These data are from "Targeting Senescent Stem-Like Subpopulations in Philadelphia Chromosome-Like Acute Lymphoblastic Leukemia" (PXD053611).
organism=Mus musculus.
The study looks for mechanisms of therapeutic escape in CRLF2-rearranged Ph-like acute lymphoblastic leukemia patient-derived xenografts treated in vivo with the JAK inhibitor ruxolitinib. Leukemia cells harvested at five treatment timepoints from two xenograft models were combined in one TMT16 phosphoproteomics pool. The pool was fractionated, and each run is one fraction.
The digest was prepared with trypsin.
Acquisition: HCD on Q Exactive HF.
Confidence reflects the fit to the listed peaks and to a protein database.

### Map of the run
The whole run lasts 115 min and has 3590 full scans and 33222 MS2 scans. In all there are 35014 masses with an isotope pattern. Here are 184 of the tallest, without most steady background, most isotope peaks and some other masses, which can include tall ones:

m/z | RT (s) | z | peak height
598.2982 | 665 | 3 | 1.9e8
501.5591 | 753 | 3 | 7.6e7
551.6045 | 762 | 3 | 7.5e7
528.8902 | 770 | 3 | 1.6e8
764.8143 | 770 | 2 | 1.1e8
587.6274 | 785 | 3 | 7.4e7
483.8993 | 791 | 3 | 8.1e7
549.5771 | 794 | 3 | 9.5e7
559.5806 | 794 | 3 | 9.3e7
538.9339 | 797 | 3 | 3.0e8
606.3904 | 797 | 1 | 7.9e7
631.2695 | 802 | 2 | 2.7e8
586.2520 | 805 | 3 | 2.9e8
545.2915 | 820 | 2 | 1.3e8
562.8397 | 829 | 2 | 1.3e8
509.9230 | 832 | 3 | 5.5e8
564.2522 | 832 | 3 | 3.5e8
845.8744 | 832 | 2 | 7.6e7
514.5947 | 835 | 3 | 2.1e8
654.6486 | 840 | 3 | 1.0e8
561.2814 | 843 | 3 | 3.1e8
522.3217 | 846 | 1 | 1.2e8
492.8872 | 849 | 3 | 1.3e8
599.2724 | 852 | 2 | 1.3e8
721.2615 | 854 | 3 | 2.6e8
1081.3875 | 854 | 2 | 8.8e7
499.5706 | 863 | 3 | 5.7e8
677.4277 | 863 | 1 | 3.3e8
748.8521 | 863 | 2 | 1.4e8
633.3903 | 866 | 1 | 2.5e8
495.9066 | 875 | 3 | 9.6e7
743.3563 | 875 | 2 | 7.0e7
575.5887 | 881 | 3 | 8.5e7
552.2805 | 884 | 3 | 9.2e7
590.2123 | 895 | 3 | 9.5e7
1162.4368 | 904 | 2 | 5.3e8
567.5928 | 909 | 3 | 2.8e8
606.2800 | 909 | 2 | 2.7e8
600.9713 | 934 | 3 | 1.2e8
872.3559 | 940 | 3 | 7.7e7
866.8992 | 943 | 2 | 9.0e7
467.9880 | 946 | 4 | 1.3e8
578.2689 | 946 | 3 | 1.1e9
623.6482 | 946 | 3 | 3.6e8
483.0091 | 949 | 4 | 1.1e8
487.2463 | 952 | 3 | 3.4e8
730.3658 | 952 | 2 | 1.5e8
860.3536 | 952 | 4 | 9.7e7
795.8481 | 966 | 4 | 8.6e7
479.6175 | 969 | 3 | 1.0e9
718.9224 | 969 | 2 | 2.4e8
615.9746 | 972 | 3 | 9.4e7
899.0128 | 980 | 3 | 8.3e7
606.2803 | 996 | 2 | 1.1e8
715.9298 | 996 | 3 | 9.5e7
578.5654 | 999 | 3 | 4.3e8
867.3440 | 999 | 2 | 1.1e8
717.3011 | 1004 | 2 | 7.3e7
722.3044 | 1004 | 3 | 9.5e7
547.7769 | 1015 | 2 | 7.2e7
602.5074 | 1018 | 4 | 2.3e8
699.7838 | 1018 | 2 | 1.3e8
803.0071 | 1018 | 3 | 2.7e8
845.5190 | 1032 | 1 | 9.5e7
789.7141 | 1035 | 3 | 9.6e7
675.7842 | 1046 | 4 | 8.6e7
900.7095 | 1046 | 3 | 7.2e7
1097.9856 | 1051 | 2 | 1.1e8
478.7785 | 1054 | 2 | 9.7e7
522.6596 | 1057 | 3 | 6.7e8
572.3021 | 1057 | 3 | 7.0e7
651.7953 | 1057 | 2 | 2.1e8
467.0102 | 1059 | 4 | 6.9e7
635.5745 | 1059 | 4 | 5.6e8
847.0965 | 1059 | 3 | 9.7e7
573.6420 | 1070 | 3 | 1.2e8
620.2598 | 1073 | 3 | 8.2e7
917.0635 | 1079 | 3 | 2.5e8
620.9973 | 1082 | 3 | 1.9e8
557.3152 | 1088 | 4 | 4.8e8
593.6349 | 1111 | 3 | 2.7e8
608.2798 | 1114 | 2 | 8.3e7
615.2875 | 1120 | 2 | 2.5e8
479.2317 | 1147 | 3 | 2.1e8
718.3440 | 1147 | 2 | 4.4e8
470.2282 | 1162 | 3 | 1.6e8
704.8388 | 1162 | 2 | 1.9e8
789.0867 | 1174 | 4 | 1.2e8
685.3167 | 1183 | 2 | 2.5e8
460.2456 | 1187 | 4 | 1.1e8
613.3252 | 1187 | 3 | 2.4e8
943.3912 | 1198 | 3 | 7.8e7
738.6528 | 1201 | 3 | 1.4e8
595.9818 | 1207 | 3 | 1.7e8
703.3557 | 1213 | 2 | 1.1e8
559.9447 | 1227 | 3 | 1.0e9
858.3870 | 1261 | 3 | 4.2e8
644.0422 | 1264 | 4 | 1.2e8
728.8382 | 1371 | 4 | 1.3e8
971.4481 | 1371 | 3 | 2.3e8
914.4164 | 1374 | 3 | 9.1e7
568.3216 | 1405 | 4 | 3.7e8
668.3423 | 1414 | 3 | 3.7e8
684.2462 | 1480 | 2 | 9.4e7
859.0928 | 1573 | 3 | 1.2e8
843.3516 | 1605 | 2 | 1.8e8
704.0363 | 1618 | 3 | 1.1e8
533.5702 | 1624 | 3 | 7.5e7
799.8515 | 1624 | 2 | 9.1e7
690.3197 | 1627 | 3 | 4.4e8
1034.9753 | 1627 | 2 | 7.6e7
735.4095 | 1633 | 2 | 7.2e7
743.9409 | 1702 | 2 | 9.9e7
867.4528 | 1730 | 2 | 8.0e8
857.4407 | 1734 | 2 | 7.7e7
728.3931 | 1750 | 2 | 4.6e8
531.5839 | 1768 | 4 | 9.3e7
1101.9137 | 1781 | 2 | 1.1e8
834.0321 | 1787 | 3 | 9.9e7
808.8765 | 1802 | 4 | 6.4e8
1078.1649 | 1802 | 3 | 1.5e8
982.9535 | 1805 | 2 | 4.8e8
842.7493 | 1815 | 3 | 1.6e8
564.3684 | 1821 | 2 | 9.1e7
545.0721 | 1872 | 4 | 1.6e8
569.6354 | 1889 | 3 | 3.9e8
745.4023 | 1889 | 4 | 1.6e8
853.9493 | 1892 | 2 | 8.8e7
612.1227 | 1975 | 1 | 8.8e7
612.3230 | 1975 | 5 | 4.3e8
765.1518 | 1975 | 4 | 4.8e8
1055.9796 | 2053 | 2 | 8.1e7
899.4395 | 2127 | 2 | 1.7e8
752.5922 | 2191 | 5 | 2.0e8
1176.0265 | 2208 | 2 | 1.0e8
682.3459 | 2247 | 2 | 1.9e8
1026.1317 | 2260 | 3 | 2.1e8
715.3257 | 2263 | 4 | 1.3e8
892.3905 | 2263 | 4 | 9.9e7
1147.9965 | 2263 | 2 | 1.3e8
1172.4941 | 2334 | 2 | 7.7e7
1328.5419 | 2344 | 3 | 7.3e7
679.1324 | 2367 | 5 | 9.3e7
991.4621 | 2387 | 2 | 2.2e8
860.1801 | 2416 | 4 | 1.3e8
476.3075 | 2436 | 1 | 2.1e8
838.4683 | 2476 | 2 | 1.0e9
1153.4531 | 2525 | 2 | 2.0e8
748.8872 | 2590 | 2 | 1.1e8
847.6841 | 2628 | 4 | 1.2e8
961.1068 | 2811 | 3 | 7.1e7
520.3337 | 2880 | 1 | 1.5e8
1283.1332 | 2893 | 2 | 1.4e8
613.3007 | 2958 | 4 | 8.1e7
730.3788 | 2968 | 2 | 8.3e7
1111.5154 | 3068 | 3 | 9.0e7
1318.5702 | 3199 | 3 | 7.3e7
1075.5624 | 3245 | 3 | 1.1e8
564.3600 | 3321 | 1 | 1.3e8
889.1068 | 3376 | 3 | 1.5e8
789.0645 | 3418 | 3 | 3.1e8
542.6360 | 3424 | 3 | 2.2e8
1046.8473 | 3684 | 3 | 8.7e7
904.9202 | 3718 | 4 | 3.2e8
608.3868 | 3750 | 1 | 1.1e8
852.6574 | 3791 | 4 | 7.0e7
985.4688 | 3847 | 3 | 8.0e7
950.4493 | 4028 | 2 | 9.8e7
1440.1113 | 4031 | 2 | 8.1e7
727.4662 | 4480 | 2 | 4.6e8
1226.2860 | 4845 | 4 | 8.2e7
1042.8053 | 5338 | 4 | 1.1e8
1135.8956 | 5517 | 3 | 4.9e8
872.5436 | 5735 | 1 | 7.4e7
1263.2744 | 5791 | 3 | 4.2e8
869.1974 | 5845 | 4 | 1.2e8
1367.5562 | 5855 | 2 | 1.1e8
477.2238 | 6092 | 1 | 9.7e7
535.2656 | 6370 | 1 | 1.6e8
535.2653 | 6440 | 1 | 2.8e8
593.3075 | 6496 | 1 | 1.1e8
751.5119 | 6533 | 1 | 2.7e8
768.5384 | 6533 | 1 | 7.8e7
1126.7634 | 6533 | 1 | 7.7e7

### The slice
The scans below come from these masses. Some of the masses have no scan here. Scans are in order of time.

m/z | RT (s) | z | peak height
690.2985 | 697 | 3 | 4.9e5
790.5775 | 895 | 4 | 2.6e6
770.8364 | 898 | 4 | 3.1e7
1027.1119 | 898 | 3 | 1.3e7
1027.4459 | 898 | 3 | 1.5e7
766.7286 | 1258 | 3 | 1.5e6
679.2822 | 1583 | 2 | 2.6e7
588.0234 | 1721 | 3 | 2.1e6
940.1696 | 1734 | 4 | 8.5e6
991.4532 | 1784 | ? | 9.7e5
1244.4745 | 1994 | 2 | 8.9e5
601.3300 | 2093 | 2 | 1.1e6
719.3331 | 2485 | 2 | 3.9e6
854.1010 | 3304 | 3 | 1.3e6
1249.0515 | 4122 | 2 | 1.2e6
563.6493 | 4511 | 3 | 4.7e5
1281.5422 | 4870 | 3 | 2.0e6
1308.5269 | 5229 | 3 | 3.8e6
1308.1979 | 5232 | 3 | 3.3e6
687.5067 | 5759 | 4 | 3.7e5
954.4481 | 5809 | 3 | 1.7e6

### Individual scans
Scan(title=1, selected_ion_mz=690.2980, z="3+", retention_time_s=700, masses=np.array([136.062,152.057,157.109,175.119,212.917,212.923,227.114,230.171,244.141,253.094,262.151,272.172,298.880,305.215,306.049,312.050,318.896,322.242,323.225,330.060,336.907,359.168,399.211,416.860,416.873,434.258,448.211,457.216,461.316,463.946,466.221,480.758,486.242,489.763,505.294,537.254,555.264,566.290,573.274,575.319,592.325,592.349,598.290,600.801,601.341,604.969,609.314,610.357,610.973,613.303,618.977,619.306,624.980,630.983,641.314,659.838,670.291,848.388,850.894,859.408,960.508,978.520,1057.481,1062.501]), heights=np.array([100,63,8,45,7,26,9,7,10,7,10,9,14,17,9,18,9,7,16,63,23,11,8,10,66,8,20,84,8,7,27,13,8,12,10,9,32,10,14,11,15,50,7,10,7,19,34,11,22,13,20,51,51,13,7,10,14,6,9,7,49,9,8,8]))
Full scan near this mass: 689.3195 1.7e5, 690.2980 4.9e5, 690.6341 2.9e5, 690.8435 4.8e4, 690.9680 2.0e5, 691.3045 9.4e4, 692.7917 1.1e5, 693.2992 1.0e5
Possible sequences:
  [TMTpro]-S[Phospho]RESVDSRDS[Phospho]SHSR (confidence 65%)
  [TMTpro]-S[Phospho]RESVDS[Phospho]RDSSHSR (confidence 20%)
  [TMTpro]-SRES[Phospho]VDSRDS[Phospho]SHSR (confidence 5%)
The fragments leave the site open.
Assignments, assuming the first:
| m/z | ion |
|---|---|
| 457.216 | y8-H3PO4^2 |
| 960.508 | b6-H3PO4 |
| 175.119 | y1 |
| 555.264 | y5-H3PO4 |
| 305.215 | cleaved tag |
| 670.291 | y6-H3PO4 |
| 480.758 | b6-H3PO4^2 |
| 359.168 | internal-DSR |
| 659.838 | b9-H3PO4^2 |
| 262.151 | y2 |
| 244.141 | y2-H2O |
| 486.242 | y4 |
| 399.211 | y3 |
| 157.109 | y1-H2O |

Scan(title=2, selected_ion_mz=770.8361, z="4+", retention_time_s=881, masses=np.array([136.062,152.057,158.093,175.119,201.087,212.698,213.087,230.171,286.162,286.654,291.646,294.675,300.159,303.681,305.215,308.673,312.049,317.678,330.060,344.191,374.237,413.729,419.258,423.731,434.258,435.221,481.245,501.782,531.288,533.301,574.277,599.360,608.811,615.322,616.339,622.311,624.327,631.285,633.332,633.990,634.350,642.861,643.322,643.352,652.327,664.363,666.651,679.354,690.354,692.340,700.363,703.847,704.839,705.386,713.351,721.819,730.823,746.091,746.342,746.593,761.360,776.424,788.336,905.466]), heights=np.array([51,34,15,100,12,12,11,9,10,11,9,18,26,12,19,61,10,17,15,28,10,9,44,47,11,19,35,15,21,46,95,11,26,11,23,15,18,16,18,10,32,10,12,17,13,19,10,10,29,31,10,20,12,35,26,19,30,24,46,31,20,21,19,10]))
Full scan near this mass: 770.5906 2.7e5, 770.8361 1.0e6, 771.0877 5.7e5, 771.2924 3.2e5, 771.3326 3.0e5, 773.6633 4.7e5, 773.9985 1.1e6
Possible sequences:
  [TMTpro]-NNTAADT[Phospho]EDEESDGEDRGGGTSGVRR selected as M+1 (confidence 65%)
  [TMTpro]-NNTAADTEDEES[Phospho]DGEDRGGGTSGVRR selected as M+1 (confidence 25%)
The fragments leave the site open.
Assignments, assuming the first:
| m/z | ion |
|---|---|
| 175.119 | y1 |
| 423.731 | y9^2 |
| 746.342 | prec-H3PO4^4 isotope |
| 533.301 | b2 |
| 419.258 | b1 |
| 705.386 | b4 |
| 634.350 | b3 |
| 746.593 | prec-H3PO4^4 2nd isotope |
| 746.091 | prec-H3PO4^4 |
| 616.339 | b3-H2O |
| 776.424 | b5 |
| 305.215 | cleaved tag |
| 435.221 | y13^3 |
| 158.093 | y1-NH3 |
| 501.782 | y10^2 |
| 652.327 | y13^2 |
| 643.322 | y13-H2O^2 |

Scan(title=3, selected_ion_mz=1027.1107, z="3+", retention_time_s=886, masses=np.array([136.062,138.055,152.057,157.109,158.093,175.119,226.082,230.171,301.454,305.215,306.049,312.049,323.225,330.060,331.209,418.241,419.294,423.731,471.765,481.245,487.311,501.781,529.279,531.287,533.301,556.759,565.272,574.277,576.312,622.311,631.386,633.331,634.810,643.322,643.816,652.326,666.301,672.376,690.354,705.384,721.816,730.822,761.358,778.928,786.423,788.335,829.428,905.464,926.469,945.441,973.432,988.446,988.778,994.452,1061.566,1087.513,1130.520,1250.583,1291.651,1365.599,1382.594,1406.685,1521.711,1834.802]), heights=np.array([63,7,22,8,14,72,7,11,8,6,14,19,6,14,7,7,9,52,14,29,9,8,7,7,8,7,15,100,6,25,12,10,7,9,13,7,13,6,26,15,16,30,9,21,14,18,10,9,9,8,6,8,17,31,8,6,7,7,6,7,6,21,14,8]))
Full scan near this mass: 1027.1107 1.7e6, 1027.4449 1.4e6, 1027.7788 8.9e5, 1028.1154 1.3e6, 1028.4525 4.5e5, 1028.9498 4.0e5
Possible sequences:
  [TMTpro]-NNTAADTEDEES[Phospho]DGEDRGGGTSGVRR (confidence 60%)
  [TMTpro]-NNTAADT[Phospho]EDEESDGEDRGGGTSGVRR (confidence 25%)
The fragments leave the site open.
Assignments, assuming the first:
| m/z | ion |
|---|---|
| 175.119 | y1 |
| 423.731 | y9^2 |
| 994.452 | prec-H3PO4^3 |
| 705.384 | b4 |
| 158.093 | y1-NH3 |
| 643.816 | y13-NH3^2 |
| 829.428 | y9-NH3 |
| 643.322 | y13-H2O^2 |
| 487.311 | y4 |
| 533.301 | b2 |
| 157.109 | y1-H2O |
| 501.781 | y10^2 |
| 1365.599 | b10 |
| 652.326 | y13^2 |
| 305.215 | cleaved tag |

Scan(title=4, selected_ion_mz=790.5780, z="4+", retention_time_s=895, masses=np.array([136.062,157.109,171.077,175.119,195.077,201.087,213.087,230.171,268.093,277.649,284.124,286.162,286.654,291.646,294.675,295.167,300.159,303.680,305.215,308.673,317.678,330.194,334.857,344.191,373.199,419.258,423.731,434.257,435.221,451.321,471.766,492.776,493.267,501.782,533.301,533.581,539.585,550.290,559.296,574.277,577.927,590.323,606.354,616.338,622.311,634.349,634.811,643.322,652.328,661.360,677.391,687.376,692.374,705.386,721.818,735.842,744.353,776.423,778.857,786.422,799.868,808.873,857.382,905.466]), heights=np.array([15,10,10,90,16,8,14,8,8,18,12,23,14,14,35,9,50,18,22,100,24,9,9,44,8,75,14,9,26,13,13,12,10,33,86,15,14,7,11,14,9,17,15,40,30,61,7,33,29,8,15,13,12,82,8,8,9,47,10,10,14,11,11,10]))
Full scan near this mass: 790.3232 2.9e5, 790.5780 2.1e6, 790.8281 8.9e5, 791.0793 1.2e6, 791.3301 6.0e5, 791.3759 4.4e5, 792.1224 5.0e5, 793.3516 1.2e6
Possible sequences:
  [TMTpro]-NNTAADT[Phospho]EDEES[Phospho]DGEDRGGGTSGVRR (confidence 75%)
  [TMTpro]-NNTAADT[Phospho]EDEESDGEDRGGGTS[Phospho]GVRR (confidence 10%)
  [TMTpro]-NNTAADT[Phospho]EDEESDGEDRGGGT[Phospho]SGVRR (confidence 5%)
The fragments leave the site open.
Assignments, assuming the first:
| m/z | ion |
|---|---|
| 175.119 | y1 |
| 533.301 | b2 |
| 705.386 | b4 |
| 419.258 | b1 |
| 634.349 | b3 |
| 776.423 | b5 |
| 616.338 | b3-H2O |
| 501.782 | y10^2 |
| 643.322 | y13-H2O^2 |
| 652.328 | y13^2 |
| 435.221 | y13^3 |
| 305.215 | cleaved tag |
| 606.354 | a3 |
| 677.391 | a4 |
| 423.731 | y9^2 |
| 687.376 | b4-H2O |
| 492.776 | y10-H2O^2 |
| 808.873 | y16-H3PO4^2 |
| 559.296 | y11^2 |
| 157.109 | y1-H2O |
| 493.267 | y10-NH3^2 |
| 334.857 | y10^3 |
| 744.353 | y15-H3PO4^2 |
| 373.199 | y11^3 |
| 550.290 | y11-H2O^2 |

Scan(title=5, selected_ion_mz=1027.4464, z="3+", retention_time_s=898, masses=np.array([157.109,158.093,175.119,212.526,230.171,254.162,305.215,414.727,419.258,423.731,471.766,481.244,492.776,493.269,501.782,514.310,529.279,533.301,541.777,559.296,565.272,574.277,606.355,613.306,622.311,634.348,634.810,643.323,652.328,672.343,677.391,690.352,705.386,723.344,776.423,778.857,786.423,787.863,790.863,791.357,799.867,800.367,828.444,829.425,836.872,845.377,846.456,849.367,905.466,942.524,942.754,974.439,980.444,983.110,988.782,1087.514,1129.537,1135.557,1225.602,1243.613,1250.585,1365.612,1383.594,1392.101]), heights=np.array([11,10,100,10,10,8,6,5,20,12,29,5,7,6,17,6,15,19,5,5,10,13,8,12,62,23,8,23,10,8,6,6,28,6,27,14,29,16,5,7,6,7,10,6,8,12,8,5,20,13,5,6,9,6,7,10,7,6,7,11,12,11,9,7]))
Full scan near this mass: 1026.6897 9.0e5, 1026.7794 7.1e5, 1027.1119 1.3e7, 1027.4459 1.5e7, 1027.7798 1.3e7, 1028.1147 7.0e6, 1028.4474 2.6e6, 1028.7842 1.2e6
Possible sequences:
  [TMTpro]-NNTAADTEDEES[Phospho]DGEDRGGGTSGVRR selected as M+1 (confidence 75%)
  [TMTpro]-NNTAADT[Phospho]EDEESDGEDRGGGTSGVRR selected as M+1 (confidence 15%)
The fragments leave the site open.
Assignments, assuming the first:
| m/z | ion |
|---|---|
| 175.119 | y1 |
| 705.386 | b4 |
| 776.423 | b5 |
| 634.348 | b3 |
| 643.323 | y13-H2O^2 |
| 419.258 | b1 |
| 533.301 | b2 |
| 501.782 | y10^2 |
| 423.731 | y9^2 |
| 157.109 | y1-H2O |
| 1365.612 | b10 |
| 158.093 | y1-NH3 |
| 828.444 | y9-H2O |
| 652.328 | y13^2 |
| 606.355 | a3 |
| 846.456 | y9 |
| 492.776 | y10-H2O^2 |
| 829.425 | y9-NH3 |
| 677.391 | a4 |
| 493.269 | y10-NH3^2 |
| 305.215 | cleaved tag |
| 414.727 | y9-H2O^2 |
| 559.296 | y11^2 |

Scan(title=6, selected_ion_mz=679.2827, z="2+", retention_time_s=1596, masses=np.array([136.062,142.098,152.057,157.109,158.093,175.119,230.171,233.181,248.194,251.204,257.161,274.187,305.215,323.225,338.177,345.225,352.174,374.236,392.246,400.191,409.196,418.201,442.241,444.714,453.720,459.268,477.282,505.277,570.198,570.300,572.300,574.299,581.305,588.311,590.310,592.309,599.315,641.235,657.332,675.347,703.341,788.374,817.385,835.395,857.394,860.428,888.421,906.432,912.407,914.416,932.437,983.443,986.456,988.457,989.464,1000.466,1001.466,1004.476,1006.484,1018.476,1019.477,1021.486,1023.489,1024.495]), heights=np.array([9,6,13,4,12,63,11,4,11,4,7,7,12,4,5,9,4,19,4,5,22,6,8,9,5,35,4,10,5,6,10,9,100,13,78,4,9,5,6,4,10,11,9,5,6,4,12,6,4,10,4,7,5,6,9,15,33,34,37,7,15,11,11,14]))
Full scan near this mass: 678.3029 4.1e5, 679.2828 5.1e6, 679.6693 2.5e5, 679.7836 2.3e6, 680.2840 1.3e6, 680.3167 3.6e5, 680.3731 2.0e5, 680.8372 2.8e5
Possible sequences:
  [TMTpro]-S[Phospho]MS[Phospho]ENAVR (confidence 99%)
Assignments:
| m/z | ion |
|---|---|
| 175.119 | y1 |
| 459.268 | y4 |
| 588.311 | y5 |
| 158.093 | y1-NH3 |
| 305.215 | cleaved tag |
| 788.374 | y7-H3PO4 |
| 505.277 | b2-H3PO4 |
| 345.225 | y3 |
| 442.241 | y4-NH3 |
| 257.161 | y2-NH3 |
| 274.187 | y2 |
| 570.300 | y5-H2O |
| 657.332 | y6-H3PO4 |
| 157.109 | y1-H2O |

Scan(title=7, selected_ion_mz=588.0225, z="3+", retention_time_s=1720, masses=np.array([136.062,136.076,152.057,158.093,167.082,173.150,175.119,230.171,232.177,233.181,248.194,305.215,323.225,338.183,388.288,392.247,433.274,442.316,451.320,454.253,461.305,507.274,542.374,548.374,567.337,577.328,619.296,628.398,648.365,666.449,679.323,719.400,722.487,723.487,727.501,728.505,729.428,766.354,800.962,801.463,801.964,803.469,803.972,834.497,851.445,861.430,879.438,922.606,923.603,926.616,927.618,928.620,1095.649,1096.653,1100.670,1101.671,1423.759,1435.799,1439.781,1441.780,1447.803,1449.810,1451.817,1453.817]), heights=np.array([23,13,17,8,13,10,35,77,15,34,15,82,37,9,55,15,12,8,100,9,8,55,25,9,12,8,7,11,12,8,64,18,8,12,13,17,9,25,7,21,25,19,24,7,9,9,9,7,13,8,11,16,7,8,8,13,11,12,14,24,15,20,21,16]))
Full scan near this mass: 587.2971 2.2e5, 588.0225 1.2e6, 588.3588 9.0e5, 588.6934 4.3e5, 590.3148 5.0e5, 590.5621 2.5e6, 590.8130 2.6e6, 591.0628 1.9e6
Possible sequences:
  [TMTpro]-SDGDSIK[TMTpro]K[TMTpro] (confidence 99%)
Assignments:
| m/z | ion |
|---|---|
| 451.320 | y1 |
| 305.215 | cleaved tag |
| 679.323 | b4 |
| 507.274 | b2 |
| 542.374 | y4^2 |
| 766.354 | b5 |
| 392.247 | b1 |
| 628.398 | y6^2 |
| 879.438 | b6 |
| 851.445 | a6 |
| 861.430 | b6-H2O |
| 442.316 | y2^2 |

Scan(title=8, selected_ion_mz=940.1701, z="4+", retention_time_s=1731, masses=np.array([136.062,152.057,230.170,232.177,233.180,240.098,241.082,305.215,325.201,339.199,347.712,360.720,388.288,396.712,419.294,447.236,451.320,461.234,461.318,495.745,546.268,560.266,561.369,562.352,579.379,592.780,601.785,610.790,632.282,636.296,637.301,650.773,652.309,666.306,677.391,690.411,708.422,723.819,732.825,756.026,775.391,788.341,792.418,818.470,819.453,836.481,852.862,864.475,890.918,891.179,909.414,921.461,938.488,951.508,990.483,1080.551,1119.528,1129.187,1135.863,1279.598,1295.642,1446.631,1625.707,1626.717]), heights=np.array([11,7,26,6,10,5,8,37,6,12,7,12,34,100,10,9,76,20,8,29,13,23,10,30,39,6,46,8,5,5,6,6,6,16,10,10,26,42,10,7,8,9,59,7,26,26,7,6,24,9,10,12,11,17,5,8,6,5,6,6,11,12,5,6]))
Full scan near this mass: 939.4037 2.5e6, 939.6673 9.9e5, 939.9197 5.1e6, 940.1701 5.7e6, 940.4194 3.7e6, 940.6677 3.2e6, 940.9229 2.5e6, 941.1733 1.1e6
Possible sequences:
  [TMTpro]-RGGGGGDEEPGEY[Phospho]QHIQTES[Phospho]PESADEQK[TMTpro] selected as M+2 (confidence 30%)
  [TMTpro]-RGGGGGDEEPGEYQHIQT[Phospho]ES[Phospho]PESADEQK[TMTpro] selected as M+2 (confidence 25%)
  [TMTpro]-RGGGGGDEEPGEYQHIQTES[Phospho]PES[Phospho]ADEQK[TMTpro] selected as M+2 (confidence 20%)
  [TMTpro]-RGGGGGDEEPGEY[Phospho]QHIQTESPES[Phospho]ADEQK[TMTpro] selected as M+2 (confidence 10%)
The fragments leave the site open.
Assignments, assuming the first:
| m/z | ion |
|---|---|
| 451.320 | y1 |
| 579.379 | y2 |
| 305.215 | cleaved tag |
| 562.352 | y2-NH3 |
| 495.745 | b8^2 |
| 708.422 | y3 |
| 560.266 | b9^2 |
| 690.411 | y3-H2O |
| 461.318 | b1 |
| 1119.528 | b9 |
| 637.301 | b11^2 |
| 990.483 | b8 |

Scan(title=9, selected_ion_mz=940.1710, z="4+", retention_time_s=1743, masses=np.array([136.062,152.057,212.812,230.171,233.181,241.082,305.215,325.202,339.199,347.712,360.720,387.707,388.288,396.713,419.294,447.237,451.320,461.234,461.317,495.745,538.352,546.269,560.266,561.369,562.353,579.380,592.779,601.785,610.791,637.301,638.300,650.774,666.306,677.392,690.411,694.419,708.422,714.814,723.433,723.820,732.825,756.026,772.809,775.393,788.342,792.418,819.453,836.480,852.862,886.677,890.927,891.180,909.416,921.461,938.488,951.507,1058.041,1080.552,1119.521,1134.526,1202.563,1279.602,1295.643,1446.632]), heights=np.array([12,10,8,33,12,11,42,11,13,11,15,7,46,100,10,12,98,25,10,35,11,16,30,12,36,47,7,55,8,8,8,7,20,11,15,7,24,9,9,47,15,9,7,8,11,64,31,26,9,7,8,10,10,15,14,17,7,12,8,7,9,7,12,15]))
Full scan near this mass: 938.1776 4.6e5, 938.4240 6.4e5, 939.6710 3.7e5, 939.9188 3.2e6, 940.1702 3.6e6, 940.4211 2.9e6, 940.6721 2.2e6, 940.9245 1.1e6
Possible sequences:
  [TMTpro]-RGGGGGDEEPGEY[Phospho]QHIQTES[Phospho]PESADEQK[TMTpro] selected as M+2 (confidence 25%)
  [TMTpro]-RGGGGGDEEPGEYQHIQTES[Phospho]PES[Phospho]ADEQK[TMTpro] selected as M+2 (confidence 20%)
  [TMTpro]-RGGGGGDEEPGEYQHIQT[Phospho]ES[Phospho]PESADEQK[TMTpro] selected as M+2 (confidence 20%)
  [TMTpro]-RGGGGGDEEPGEY[Phospho]QHIQTESPES[Phospho]ADEQK[TMTpro] selected as M+2 (confidence 10%)
The fragments leave the site open.
Assignments, assuming the first:
| m/z | ion |
|---|---|
| 451.320 | y1 |
| 579.380 | y2 |
| 305.215 | cleaved tag |
| 562.353 | y2-NH3 |
| 495.745 | b8^2 |
| 560.266 | b9^2 |
| 708.422 | y3 |
| 690.411 | y3-H2O |
| 561.369 | y2-H2O |
| 461.317 | b1 |
| 1119.521 | b9 |
| 637.301 | b11^2 |

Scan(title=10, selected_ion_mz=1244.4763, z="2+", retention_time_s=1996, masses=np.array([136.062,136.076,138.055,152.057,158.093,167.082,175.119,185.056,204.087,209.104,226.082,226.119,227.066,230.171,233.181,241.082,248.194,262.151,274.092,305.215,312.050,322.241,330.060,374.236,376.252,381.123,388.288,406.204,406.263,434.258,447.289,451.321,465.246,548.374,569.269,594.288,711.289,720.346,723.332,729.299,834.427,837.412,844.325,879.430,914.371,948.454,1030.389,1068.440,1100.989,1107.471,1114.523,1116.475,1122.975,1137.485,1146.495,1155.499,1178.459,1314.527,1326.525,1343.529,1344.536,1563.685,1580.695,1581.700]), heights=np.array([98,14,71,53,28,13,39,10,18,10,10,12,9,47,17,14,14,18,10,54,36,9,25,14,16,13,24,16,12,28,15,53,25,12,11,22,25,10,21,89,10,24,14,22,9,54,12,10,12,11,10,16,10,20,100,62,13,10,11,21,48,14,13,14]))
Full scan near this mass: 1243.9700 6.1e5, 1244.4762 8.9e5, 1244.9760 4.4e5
Possible sequences:
  [TMTpro]-C[Carbamidomethyl]EERS[Phospho]PS[Phospho]FGEDC[Carbamidomethyl]YGSSR selected as M+1 (confidence 99%)
Assignments:
| m/z | ion |
|---|---|
| 729.299 | y6 |
| 305.215 | cleaved tag |
| 948.454 | b5-H3PO4 |
| 1344.536 | y12-H3PO4 isotope |
| 175.119 | y1 |
| 158.093 | y1-NH3 |
| 465.246 | b1 |
| 711.289 | y6-H2O |
| 879.430 | b4 |
| 594.288 | b2 |
| 723.332 | b3 |
| 1343.529 | y12-H3PO4 |
| 262.151 | y2 |
| 406.204 | y4 |
| 136.076 | immonium Y |
| 844.325 | y7 |
| 381.123 | internal-C[Carbamidomethyl]YG |
| 1030.389 | y9 |
| 569.269 | y5 |

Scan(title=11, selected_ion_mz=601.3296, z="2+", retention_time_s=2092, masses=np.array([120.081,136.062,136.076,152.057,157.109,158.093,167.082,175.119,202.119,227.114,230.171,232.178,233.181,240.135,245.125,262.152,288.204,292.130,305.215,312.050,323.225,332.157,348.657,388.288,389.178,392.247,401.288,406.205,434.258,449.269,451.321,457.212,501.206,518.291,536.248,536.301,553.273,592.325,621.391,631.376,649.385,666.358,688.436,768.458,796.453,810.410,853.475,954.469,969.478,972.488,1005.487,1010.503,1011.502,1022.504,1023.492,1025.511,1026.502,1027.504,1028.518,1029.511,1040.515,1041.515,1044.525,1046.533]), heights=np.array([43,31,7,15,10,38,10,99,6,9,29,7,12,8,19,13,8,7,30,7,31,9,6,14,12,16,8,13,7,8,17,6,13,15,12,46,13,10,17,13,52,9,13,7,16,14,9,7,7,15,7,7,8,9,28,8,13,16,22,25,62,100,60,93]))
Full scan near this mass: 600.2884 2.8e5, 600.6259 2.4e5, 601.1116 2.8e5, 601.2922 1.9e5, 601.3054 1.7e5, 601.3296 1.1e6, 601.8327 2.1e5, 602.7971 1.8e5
Possible sequences:
  [TMTpro]-SGSLFGSSR (confidence 99%)
Assignments:
| m/z | ion |
|---|---|
| 175.119 | y1 |
| 649.385 | b4 |
| 536.301 | b3 |
| 120.081 | immonium F |
| 158.093 | y1-NH3 |
| 305.215 | cleaved tag |
| 245.125 | y2-NH3 |
| 621.391 | a4 |
| 796.453 | b5 |
| 392.247 | b1 |
| 518.291 | b3-H2O |
| 810.410 | y8 |
| 406.205 | y4 |
| 553.273 | y5 |
| 262.152 | y2 |
| 631.376 | b4-H2O |
| 389.178 | y4-NH3 |
| 536.248 | y5-NH3 |
| 157.109 | y1-H2O |
| 592.325 | prec-H2O^2 |
| 853.475 | b6 |
| 332.157 | y3-NH3 |
| 666.358 | y6 |
| 449.269 | b2 |
| 768.458 | a5 |
| 292.130 | internal-FGS |

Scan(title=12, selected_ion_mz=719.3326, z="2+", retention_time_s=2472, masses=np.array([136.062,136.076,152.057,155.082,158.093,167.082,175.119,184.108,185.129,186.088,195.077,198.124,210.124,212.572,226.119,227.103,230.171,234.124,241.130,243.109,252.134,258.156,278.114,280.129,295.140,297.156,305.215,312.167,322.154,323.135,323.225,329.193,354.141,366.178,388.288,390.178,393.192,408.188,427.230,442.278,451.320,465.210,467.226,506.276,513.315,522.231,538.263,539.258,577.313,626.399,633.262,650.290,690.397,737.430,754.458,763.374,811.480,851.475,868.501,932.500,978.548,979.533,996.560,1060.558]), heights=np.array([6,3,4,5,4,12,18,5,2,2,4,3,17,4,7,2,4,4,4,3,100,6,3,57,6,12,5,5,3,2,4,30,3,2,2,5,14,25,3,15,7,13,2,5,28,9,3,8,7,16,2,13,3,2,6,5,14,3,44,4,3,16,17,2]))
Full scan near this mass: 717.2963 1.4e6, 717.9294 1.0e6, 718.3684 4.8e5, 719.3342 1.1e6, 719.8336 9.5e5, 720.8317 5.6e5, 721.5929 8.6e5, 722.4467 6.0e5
Possible sequences:
  [Acetyl]-AS[Phospho]PQGGQIAIAM[Oxidation]R (confidence 99%)
Assignments:
| m/z | ion |
|---|---|
| 280.129 | b3-H3PO4 |
| 868.501 | y9-CH4SO |
| 329.193 | y3-CH4SO |
| 513.315 | y5-CH4SO |
| 408.188 | b4-H3PO4 |
| 175.119 | y1 |
| 996.560 | y10-CH4SO |
| 626.399 | y6-CH4SO |
| 442.278 | y4-CH4SO |
| 811.480 | y8-CH4SO |
| 393.192 | y3 |
| 650.290 | b7-H3PO4 |
| 465.210 | b5-H3PO4 |
| 522.231 | b6-H3PO4 |
| 577.313 | y5 |
| 754.458 | y7-CH4SO |
| 258.156 | y2-CH4SO |
| 506.276 | y4 |
| 763.374 | b8-H3PO4 |
| 932.500 | y9 |
| 158.093 | y1-NH3 |
| 322.154 | y2 |
| 243.109 | internal-QGG |
| 690.397 | y6 |
| 1060.558 | y10 |

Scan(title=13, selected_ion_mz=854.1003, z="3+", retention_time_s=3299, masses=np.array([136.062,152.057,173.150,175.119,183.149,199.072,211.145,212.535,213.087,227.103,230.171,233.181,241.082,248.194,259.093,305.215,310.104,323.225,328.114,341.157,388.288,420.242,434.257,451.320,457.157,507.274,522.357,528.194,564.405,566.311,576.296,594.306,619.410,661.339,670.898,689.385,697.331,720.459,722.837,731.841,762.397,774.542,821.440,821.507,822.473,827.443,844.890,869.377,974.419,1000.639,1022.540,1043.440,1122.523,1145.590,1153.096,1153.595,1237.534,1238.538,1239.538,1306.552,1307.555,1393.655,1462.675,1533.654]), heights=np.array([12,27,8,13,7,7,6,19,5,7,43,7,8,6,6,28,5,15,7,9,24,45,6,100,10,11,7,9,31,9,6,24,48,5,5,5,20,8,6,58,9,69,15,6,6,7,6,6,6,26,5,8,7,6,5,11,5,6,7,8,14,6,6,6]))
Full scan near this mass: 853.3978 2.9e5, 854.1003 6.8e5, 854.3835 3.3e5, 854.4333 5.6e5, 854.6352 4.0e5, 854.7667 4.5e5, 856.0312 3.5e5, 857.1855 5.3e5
Possible sequences:
  [TMTpro]-DSSPASGTDRDS[Phospho]PEPLLK[TMTpro] (confidence 99%)
Assignments:
| m/z | ion |
|---|---|
| 451.320 | y1 |
| 774.542 | y4 |
| 731.841 | b12-H3PO4^2 |
| 420.242 | b1 |
| 564.405 | y2 |
| 305.215 | cleaved tag |
| 1000.639 | y6 |
| 594.306 | b3 |
| 697.331 | b11^2 |
| 821.440 | prec-H3PO4^3 |
| 507.274 | b2 |
| 762.397 | b5 |
| 566.311 | a3 |
| 183.149 | internal-PL-CO |
| 227.103 | internal-PE |
| 1122.523 | b9 |
| 211.145 | internal-PL |
| 576.296 | b3-H2O |
| 844.890 | b14-H3PO4^2 |
| 1393.655 | b11 |
| 1462.675 | b12-H3PO4 |
| 670.898 | y9-H3PO4^2 |

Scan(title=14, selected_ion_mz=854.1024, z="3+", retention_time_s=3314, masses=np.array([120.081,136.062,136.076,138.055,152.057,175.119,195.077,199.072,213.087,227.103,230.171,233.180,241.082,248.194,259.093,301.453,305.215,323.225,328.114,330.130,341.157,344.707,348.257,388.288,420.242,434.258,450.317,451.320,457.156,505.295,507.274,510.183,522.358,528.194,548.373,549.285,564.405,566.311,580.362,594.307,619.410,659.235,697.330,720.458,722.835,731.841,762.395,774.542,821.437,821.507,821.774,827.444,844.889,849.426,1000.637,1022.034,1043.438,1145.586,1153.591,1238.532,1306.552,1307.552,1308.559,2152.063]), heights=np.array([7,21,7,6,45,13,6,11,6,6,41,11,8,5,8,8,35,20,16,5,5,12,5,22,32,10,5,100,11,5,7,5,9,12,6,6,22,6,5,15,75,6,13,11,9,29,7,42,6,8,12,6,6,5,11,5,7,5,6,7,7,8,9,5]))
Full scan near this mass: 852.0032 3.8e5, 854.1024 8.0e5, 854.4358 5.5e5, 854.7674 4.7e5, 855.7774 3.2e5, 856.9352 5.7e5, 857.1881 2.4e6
Same precursor as scan 13 and at about the same time. The peaks in common include scan 13's b2, b3, b5, b11^2, y1, y2, y4 and y6.
Possible sequences:
  [TMTpro]-DSSPASGTDRDS[Phospho]PEPLLK[TMTpro] (confidence 98%)
Assignments:
| m/z | ion |
|---|---|
| 451.320 | y1 |
| 774.542 | y4 |
| 305.215 | cleaved tag |
| 420.242 | b1 |
| 731.841 | b12-H3PO4^2 |
| 564.405 | y2 |
| 594.307 | b3 |
| 697.330 | b11^2 |
| 821.774 | prec-H3PO4^3 isotope |
| 1000.637 | y6 |
| 507.274 | b2 |
| 762.395 | b5 |
| 566.311 | a3 |
| 821.437 | prec-H3PO4^3 |
| 844.889 | b14-H3PO4^2 |
| 849.426 | b6 |
| 1022.034 | y17-H3PO4^2 |

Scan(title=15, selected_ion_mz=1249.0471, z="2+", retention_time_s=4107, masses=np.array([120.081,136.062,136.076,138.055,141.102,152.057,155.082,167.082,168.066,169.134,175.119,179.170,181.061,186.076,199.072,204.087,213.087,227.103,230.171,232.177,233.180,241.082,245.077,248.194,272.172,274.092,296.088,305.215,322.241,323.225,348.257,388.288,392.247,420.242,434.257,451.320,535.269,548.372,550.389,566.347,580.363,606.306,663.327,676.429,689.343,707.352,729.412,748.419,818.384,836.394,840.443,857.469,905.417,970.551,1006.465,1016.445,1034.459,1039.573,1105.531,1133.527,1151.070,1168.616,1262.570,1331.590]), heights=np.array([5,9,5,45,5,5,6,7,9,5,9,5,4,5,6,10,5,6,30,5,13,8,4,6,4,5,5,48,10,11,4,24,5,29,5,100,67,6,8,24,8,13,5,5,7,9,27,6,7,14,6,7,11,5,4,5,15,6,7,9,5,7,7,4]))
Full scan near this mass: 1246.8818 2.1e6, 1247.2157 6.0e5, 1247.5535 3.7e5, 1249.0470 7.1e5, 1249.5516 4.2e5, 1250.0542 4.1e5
Possible sequences:
  [TMTpro]-DDATES[Phospho]EVES[Phospho]LQYDK[TMTpro] (confidence 99%)
Assignments:
| m/z | ion |
|---|---|
| 451.320 | y1 |
| 535.269 | b2 |
| 305.215 | cleaved tag |
| 420.242 | b1 |
| 729.412 | y3 |
| 566.347 | y2 |
| 1034.459 | b7-H3PO4 |
| 836.394 | b5 |
| 606.306 | b3 |
| 905.417 | b6-H3PO4 |
| 707.352 | b4 |
| 1133.527 | b8-H3PO4 |
| 857.469 | y4 |
| 1168.616 | y7-H3PO4 |
| 818.384 | b5-H2O |
| 689.343 | b4-H2O |
| 1262.570 | b9-H3PO4 |
| 1039.573 | y6-H3PO4 |
| 840.443 | y4-NH3 |
| 392.247 | a1 |
| 136.076 | immonium Y |
| 970.551 | y5 |

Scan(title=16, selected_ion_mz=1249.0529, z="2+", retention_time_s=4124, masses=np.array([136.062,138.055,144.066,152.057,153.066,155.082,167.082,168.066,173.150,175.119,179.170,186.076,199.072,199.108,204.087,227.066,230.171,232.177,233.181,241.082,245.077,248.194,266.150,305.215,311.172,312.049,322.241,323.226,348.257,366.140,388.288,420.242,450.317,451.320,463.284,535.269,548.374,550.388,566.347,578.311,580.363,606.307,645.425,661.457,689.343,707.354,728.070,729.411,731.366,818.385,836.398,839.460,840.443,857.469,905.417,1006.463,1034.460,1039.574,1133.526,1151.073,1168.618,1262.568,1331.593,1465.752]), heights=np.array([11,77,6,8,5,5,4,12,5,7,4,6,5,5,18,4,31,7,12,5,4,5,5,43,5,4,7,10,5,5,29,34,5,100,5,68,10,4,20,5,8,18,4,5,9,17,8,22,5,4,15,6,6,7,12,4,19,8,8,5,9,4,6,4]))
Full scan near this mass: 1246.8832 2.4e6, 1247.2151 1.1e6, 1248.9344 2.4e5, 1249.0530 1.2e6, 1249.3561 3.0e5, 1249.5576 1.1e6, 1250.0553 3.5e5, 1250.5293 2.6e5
Same precursor as scan 15 and at about the same time. The peaks in common include that scan's b2, b3, b4, b5, y1, y2, y3 and y4.
Possible sequences:
  [TMTpro]-DDATES[Phospho]EVES[Phospho]LQYDK[TMTpro] (confidence 99%)
Assignments:
| m/z | ion |
|---|---|
| 451.320 | y1 |
| 535.269 | b2 |
| 305.215 | cleaved tag |
| 420.242 | b1 |
| 729.411 | y3 |
| 566.347 | y2 |
| 1034.460 | b7-H3PO4 |
| 606.307 | b3 |
| 707.354 | b4 |
| 836.398 | b5 |
| 905.417 | b6-H3PO4 |
| 1168.618 | y7-H3PO4 |
| 689.343 | b4-H2O |
| 1133.526 | b8-H3PO4 |
| 1039.574 | y6-H3PO4 |
| 857.469 | y4 |
| 840.443 | y4-NH3 |
| 839.460 | y4-H2O |
| 578.311 | a3 |
| 818.385 | b5-H2O |
| 1262.568 | b9-H3PO4 |

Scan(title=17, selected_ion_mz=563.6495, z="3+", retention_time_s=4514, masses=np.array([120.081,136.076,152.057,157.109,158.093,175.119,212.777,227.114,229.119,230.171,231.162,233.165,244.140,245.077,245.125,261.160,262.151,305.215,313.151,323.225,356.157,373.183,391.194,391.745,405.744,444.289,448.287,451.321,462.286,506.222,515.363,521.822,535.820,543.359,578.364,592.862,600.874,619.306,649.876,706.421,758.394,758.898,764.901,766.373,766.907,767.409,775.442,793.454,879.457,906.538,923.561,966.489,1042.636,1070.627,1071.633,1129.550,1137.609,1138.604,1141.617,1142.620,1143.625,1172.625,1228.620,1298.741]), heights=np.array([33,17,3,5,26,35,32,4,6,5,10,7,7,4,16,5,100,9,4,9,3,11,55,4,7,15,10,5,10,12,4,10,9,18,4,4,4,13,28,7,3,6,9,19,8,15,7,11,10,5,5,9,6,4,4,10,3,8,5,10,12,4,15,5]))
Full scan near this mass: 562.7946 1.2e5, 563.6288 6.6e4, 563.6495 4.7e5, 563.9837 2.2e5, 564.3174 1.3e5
Possible sequences:
  [TMTpro]-RVYSLFLDESR (confidence 99%)
Assignments:
| m/z | ion |
|---|---|
| 262.151 | y2 |
| 391.194 | y3 |
| 175.119 | y1 |
| 120.081 | immonium F |
| 649.876 | b8^2 |
| 158.093 | y1-NH3 |
| 766.373 | y6 |
| 543.359 | b2-NH3 |
| 136.076 | immonium Y |
| 245.125 | y2-NH3 |
| 1228.620 | y10 |
| 619.306 | y5 |
| 506.222 | y4 |
| 373.183 | y3-H2O |
| 793.454 | b4-NH3 |
| 231.162 | b1^2 |
| 879.457 | y7 |
| 1129.550 | y9 |
| 462.286 | b5^2 |
| 966.489 | y8 |
| 535.820 | b6^2 |
| 305.215 | cleaved tag |
| 233.165 | internal-LF-CO |
| 706.421 | b3-NH3 |
| 244.140 | y2-H2O |
| 405.744 | b4^2 |
| 1042.636 | a6 |
| 229.119 | internal-LD |
| 923.561 | b5 |
| 261.160 | internal-LF |
| 157.109 | y1-H2O |
| 1298.741 | b8 |
| 906.538 | b5-NH3 |
| 1071.633 | b6 isotope |
| 1070.627 | b6 |
| 245.077 | internal-DE |

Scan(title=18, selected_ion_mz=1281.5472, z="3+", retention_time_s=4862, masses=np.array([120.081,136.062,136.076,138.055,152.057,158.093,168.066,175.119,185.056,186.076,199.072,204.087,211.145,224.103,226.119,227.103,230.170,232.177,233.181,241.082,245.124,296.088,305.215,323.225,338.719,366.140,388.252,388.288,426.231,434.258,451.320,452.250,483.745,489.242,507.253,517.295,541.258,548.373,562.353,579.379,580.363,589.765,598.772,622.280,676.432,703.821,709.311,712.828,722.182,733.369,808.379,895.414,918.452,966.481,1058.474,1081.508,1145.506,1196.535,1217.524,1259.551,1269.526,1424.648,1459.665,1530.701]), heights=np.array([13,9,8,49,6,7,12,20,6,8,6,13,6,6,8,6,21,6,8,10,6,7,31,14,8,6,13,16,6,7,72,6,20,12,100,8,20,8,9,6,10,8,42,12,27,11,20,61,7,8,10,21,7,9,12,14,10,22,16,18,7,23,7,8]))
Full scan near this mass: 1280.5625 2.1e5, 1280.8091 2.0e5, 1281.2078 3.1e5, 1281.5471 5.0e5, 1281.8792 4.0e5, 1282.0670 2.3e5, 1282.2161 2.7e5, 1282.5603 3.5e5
Possible sequences:
  [TMTpro]-RSSSEDDDLDVES[Phospho]DFDDASINSYSVSDGSTSR selected as M+1 (confidence 98%)
Assignments:
| m/z | ion |
|---|---|
| 507.253 | y5 |
| 712.828 | b10^2 |
| 598.772 | b8^2 |
| 305.215 | cleaved tag |
| 1424.648 | b10 |
| 1196.535 | b8 |
| 895.414 | y9 |
| 175.119 | y1 |
| 483.745 | b6^2 |
| 541.258 | b7^2 |
| 709.311 | y7 |
| 1259.551 | y12 |
| 1081.508 | b7 |
| 120.081 | immonium F |
| 489.242 | y5-H2O |
| 622.280 | y6 |
| 1058.474 | y10 |
| 703.821 | b10-H2O^2 |
| 808.379 | y8 |
| 1145.506 | y11 |
| 966.481 | b6 |
| 589.765 | b8-H2O^2 |
| 1530.701 | y15 |
| 136.076 | immonium Y |
| 158.093 | y1-NH3 |
| 1459.665 | y14 |
| 426.231 | b5^2 |
| 245.124 | y2-NH3 |

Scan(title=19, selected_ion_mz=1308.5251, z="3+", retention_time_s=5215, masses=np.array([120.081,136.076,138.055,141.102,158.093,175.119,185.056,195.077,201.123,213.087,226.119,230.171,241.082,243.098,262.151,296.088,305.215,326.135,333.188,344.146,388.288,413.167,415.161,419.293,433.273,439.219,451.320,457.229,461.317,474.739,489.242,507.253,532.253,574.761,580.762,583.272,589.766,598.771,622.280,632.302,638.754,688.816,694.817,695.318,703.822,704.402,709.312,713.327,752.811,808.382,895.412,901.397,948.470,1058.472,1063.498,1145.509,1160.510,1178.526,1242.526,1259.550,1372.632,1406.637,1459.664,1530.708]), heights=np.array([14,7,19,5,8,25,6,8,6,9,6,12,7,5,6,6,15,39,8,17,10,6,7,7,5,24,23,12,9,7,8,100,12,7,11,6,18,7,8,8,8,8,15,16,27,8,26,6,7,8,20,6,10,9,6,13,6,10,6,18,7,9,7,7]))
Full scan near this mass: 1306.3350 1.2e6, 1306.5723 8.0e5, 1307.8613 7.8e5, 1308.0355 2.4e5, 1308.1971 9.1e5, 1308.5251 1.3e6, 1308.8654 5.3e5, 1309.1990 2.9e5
Possible sequences:
  [TMTpro]-RSSS[Phospho]EDDDLDVES[Phospho]DFDDASINSYSVSDGSTSR selected as M+2 (confidence 40%)
  [TMTpro]-RS[Phospho]SSEDDDLDVES[Phospho]DFDDASINSYSVSDGSTSR selected as M+2 (confidence 30%)
  [TMTpro]-RSS[Phospho]SEDDDLDVES[Phospho]DFDDASINSYSVSDGSTSR selected as M+2 (confidence 25%)
The fragments leave the site open.
Assignments, assuming the first:
| m/z | ion |
|---|---|
| 507.253 | y5 |
| 703.822 | b10-H3PO4^2 |
| 709.312 | y7 |
| 175.119 | y1 |
| 895.412 | y9 |
| 1259.550 | y12 |
| 589.766 | b8-H3PO4^2 |
| 344.146 | internal-DDL |
| 305.215 | cleaved tag |
| 120.081 | immonium F |
| 1145.509 | y11 |
| 532.253 | b7-H3PO4^2 |
| 457.229 | internal-LDVE |
| 1178.526 | b8-H3PO4 |
| 948.470 | b6-H3PO4 |
| 461.317 | b1 |
| 1058.472 | y10 |
| 1406.637 | b10-H3PO4 |
| 158.093 | y1-NH3 |
| 638.754 | b8^2 |
| 704.402 | b4-H3PO4 |
| 808.382 | y8 |
| 489.242 | y5-H2O |
| 622.280 | y6 |
| 136.076 | immonium Y |
| 1530.708 | y15 |
| 474.739 | b6-H3PO4^2 |
| 752.811 | b10^2 |
| 1372.632 | y13 |
| 1459.664 | y14 |
| 1242.526 | y12-NH3 |
| 262.151 | y2 |
| 201.123 | internal-SI |
| 1063.498 | b7-H3PO4 |

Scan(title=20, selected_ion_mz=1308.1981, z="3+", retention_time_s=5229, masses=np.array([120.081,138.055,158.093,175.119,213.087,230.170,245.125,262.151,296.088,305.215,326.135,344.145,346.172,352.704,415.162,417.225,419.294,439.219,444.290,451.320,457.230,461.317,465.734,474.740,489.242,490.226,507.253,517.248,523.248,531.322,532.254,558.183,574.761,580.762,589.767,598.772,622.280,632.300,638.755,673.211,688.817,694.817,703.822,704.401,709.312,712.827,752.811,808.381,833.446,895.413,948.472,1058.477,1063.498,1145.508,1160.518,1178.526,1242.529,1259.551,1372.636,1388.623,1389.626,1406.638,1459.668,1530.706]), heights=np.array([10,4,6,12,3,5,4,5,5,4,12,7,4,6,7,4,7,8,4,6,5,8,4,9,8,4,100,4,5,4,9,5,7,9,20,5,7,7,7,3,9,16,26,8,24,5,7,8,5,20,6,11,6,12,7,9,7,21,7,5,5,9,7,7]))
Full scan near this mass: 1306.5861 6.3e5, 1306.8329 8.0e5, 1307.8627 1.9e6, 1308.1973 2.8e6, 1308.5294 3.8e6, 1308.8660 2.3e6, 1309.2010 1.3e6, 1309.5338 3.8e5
Possible sequences:
  [TMTpro]-RSSS[Phospho]EDDDLDVES[Phospho]DFDDASINSYSVSDGSTSR selected as M+1 (confidence 55%)
  [TMTpro]-RSS[Phospho]SEDDDLDVES[Phospho]DFDDASINSYSVSDGSTSR selected as M+1 (confidence 25%)
  [TMTpro]-RS[Phospho]SSEDDDLDVES[Phospho]DFDDASINSYSVSDGSTSR selected as M+1 (confidence 15%)
The fragments leave the site open.
Assignments, assuming the first:
| m/z | ion |
|---|---|
| 507.253 | y5 |
| 703.822 | b10-H3PO4^2 |
| 709.312 | y7 |
| 1259.551 | y12 |
| 589.767 | b8-H3PO4^2 |
| 895.413 | y9 |
| 1145.508 | y11 |
| 175.119 | y1 |
| 1058.477 | y10 |
| 120.081 | immonium F |
| 474.740 | b6-H3PO4^2 |
| 1178.526 | b8-H3PO4 |
| 532.254 | b7-H3PO4^2 |
| 1406.638 | b10-H3PO4 |
| 489.242 | y5-H2O |
| 704.401 | b4-H3PO4 |
| 808.381 | y8 |
| 461.317 | b1 |
| 344.145 | internal-DDL |
| 622.280 | y6 |
| 1459.668 | y14 |
| 1372.636 | y13 |
| 638.755 | b8^2 |
| 752.811 | b10^2 |
| 1530.706 | y15 |
| 1242.529 | y12-NH3 |
| 352.704 | b4-H3PO4^2 |
| 948.472 | b6-H3PO4 |
| 1063.498 | b7-H3PO4 |
| 158.093 | y1-NH3 |
| 262.151 | y2 |
| 833.446 | b5-H3PO4 |
| 457.230 | internal-LDVE |
| 305.215 | cleaved tag |
| 531.322 | b2-NH3 |
| 245.125 | y2-NH3 |
| 490.226 | y5-NH3 |
| 346.172 | y3-NH3 |
| 417.225 | b5-H3PO4^2 |

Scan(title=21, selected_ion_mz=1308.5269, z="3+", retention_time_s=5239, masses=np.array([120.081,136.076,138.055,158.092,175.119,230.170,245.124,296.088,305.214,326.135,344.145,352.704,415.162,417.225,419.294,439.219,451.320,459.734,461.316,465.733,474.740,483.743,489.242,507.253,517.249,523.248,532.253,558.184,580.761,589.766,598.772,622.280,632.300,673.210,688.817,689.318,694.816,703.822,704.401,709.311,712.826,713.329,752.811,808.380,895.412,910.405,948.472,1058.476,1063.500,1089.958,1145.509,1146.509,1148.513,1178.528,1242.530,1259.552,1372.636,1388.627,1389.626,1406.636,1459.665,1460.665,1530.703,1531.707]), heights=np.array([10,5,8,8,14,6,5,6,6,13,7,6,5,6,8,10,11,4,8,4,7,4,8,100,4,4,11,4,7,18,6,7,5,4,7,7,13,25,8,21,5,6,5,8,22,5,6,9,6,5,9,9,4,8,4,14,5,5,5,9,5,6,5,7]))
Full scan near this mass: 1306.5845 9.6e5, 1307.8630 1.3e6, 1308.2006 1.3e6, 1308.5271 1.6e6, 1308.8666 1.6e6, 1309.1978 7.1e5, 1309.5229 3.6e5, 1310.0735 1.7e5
Possible sequences:
  [TMTpro]-RSSS[Phospho]EDDDLDVES[Phospho]DFDDASINSYSVSDGSTSR selected as M+2 (confidence 50%)
  [TMTpro]-RSS[Phospho]SEDDDLDVES[Phospho]DFDDASINSYSVSDGSTSR selected as M+2 (confidence 25%)
  [TMTpro]-RS[Phospho]SSEDDDLDVES[Phospho]DFDDASINSYSVSDGSTSR selected as M+2 (confidence 20%)
The fragments leave the site open.
Assignments, assuming the first:
| m/z | ion |
|---|---|
| 507.253 | y5 |
| 703.822 | b10-H3PO4^2 |
| 895.412 | y9 |
| 709.311 | y7 |
| 589.766 | b8-H3PO4^2 |
| 175.119 | y1 |
| 1259.552 | y12 |
| 532.253 | b7-H3PO4^2 |
| 120.081 | immonium F |
| 1146.509 | y11 isotope |
| 1058.476 | y10 |
| 1145.509 | y11 |
| 1406.636 | b10-H3PO4 |
| 158.092 | y1-NH3 |
| 1178.528 | b8-H3PO4 |
| 461.316 | b1 |
| 489.242 | y5-H2O |
| 808.380 | y8 |
| 704.401 | b4-H3PO4 |
| 474.740 | b6-H3PO4^2 |
| 622.280 | y6 |
| 344.145 | internal-DDL |
| 1531.707 | y15 isotope |
| 305.214 | cleaved tag |
| 1460.665 | y14 isotope |
| 948.472 | b6-H3PO4 |
| 1063.500 | b7-H3PO4 |
| 352.704 | b4-H3PO4^2 |
| 417.225 | b5-H3PO4^2 |
| 1530.703 | y15 |
| 136.076 | immonium Y |
| 1459.665 | y14 |
| 752.811 | b10^2 |
| 245.124 | y2-NH3 |
| 1372.636 | y13 |
| 1242.530 | y12-NH3 |

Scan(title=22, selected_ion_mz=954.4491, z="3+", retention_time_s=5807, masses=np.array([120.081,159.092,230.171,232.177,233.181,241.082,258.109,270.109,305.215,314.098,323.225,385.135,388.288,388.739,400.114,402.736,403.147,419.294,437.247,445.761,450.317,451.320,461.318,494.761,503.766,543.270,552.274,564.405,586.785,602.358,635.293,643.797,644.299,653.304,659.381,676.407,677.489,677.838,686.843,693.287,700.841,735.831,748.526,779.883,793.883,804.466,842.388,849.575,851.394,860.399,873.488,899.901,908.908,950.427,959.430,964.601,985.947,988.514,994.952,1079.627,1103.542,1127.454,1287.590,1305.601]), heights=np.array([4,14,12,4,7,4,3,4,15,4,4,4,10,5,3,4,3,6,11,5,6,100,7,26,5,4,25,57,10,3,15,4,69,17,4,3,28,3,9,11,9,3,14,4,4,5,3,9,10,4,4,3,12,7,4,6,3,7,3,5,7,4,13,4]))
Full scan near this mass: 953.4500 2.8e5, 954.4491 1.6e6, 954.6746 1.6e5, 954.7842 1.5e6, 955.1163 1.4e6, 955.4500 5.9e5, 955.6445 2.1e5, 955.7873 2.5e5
Possible sequences:
  [TMTpro]-RGTGQS[Phospho]DDS[Phospho]DIWDDTALIK[TMTpro] (confidence 98%)
Assignments:
| m/z | ion |
|---|---|
| 451.320 | y1 |
| 564.405 | y2 |
| 677.489 | y3 |
| 494.761 | b7-H3PO4^2 |
| 552.274 | b8-H3PO4^2 |
| 305.215 | cleaved tag |
| 748.526 | y4 |
| 159.092 | immonium W |
| 693.287 | b10-H3PO4^2 |
| 437.247 | b6-H3PO4^2 |
| 849.575 | y5 |
| 988.514 | b7-H3PO4 |
| 461.318 | b1 |
| 1103.542 | b8-H3PO4 |
| 964.601 | y6 |
| 804.466 | b5 |
| 1079.627 | y7 |
| 402.736 | b5^2 |
| 873.488 | b6-H3PO4 |
| 659.381 | b4-NH3 |
| 602.358 | b3-NH3 |
| 403.147 | internal-DDTA |
| 676.407 | b4 |

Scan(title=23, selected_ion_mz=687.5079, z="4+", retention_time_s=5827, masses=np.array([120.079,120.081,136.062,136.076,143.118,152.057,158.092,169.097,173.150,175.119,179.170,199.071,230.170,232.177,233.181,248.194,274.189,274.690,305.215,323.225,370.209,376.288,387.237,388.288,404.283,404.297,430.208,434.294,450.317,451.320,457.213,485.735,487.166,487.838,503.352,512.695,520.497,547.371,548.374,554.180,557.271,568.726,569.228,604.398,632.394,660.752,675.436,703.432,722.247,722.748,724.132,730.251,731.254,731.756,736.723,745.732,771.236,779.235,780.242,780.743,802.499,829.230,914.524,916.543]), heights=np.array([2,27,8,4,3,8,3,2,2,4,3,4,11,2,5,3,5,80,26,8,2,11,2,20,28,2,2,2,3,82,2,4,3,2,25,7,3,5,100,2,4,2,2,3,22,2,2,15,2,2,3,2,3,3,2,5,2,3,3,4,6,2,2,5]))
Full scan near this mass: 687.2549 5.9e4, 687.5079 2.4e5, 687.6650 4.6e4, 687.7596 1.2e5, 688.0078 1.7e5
Possible sequences: none found

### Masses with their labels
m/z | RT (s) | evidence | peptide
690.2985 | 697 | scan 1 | [TMTpro]-S[Phospho]RESVDSRDS[Phospho]SHSR (site uncertain)
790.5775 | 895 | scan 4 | [TMTpro]-NNTAADT[Phospho]EDEES[Phospho]DGEDRGGGTSGVRR (site uncertain)
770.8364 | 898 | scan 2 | [TMTpro]-NNTAADT[Phospho]EDEESDGEDRGGGTSGVRR selected as M+1 (site uncertain)
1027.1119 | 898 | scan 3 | [TMTpro]-NNTAADTEDEES[Phospho]DGEDRGGGTSGVRR (site uncertain)
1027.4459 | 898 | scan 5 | [TMTpro]-NNTAADTEDEES[Phospho]DGEDRGGGTSGVRR selected as M+1 (site uncertain)
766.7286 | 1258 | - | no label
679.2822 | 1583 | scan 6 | [TMTpro]-S[Phospho]MS[Phospho]ENAVR
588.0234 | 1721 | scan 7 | [TMTpro]-SDGDSIK[TMTpro]K[TMTpro]
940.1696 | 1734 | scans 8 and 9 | [TMTpro]-RGGGGGDEEPGEY[Phospho]QHIQTES[Phospho]PESADEQK[TMTpro] selected as M+2 (only a guess)
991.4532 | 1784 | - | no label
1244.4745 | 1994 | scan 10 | [TMTpro]-C[Carbamidomethyl]EERS[Phospho]PS[Phospho]FGEDC[Carbamidomethyl]YGSSR selected as M+1
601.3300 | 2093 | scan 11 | [TMTpro]-SGSLFGSSR
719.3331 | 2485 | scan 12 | [Acetyl]-AS[Phospho]PQGGQIAIAM[Oxidation]R
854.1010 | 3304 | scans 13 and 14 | [TMTpro]-DSSPASGTDRDS[Phospho]PEPLLK[TMTpro]
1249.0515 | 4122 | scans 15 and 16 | [TMTpro]-DDATES[Phospho]EVES[Phospho]LQYDK[TMTpro]
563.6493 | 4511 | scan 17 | [TMTpro]-RVYSLFLDESR
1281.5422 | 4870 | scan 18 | [TMTpro]-RSSSEDDDLDVES[Phospho]DFDDASINSYSVSDGSTSR selected as M+1
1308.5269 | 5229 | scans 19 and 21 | [TMTpro]-RSSS[Phospho]EDDDLDVES[Phospho]DFDDASINSYSVSDGSTSR selected as M+2 (site uncertain)
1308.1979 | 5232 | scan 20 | [TMTpro]-RSSS[Phospho]EDDDLDVES[Phospho]DFDDASINSYSVSDGSTSR selected as M+1 (site uncertain)
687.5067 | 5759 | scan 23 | no label
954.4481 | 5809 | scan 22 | [TMTpro]-RGTGQS[Phospho]DDS[Phospho]DIWDDTALIK[TMTpro]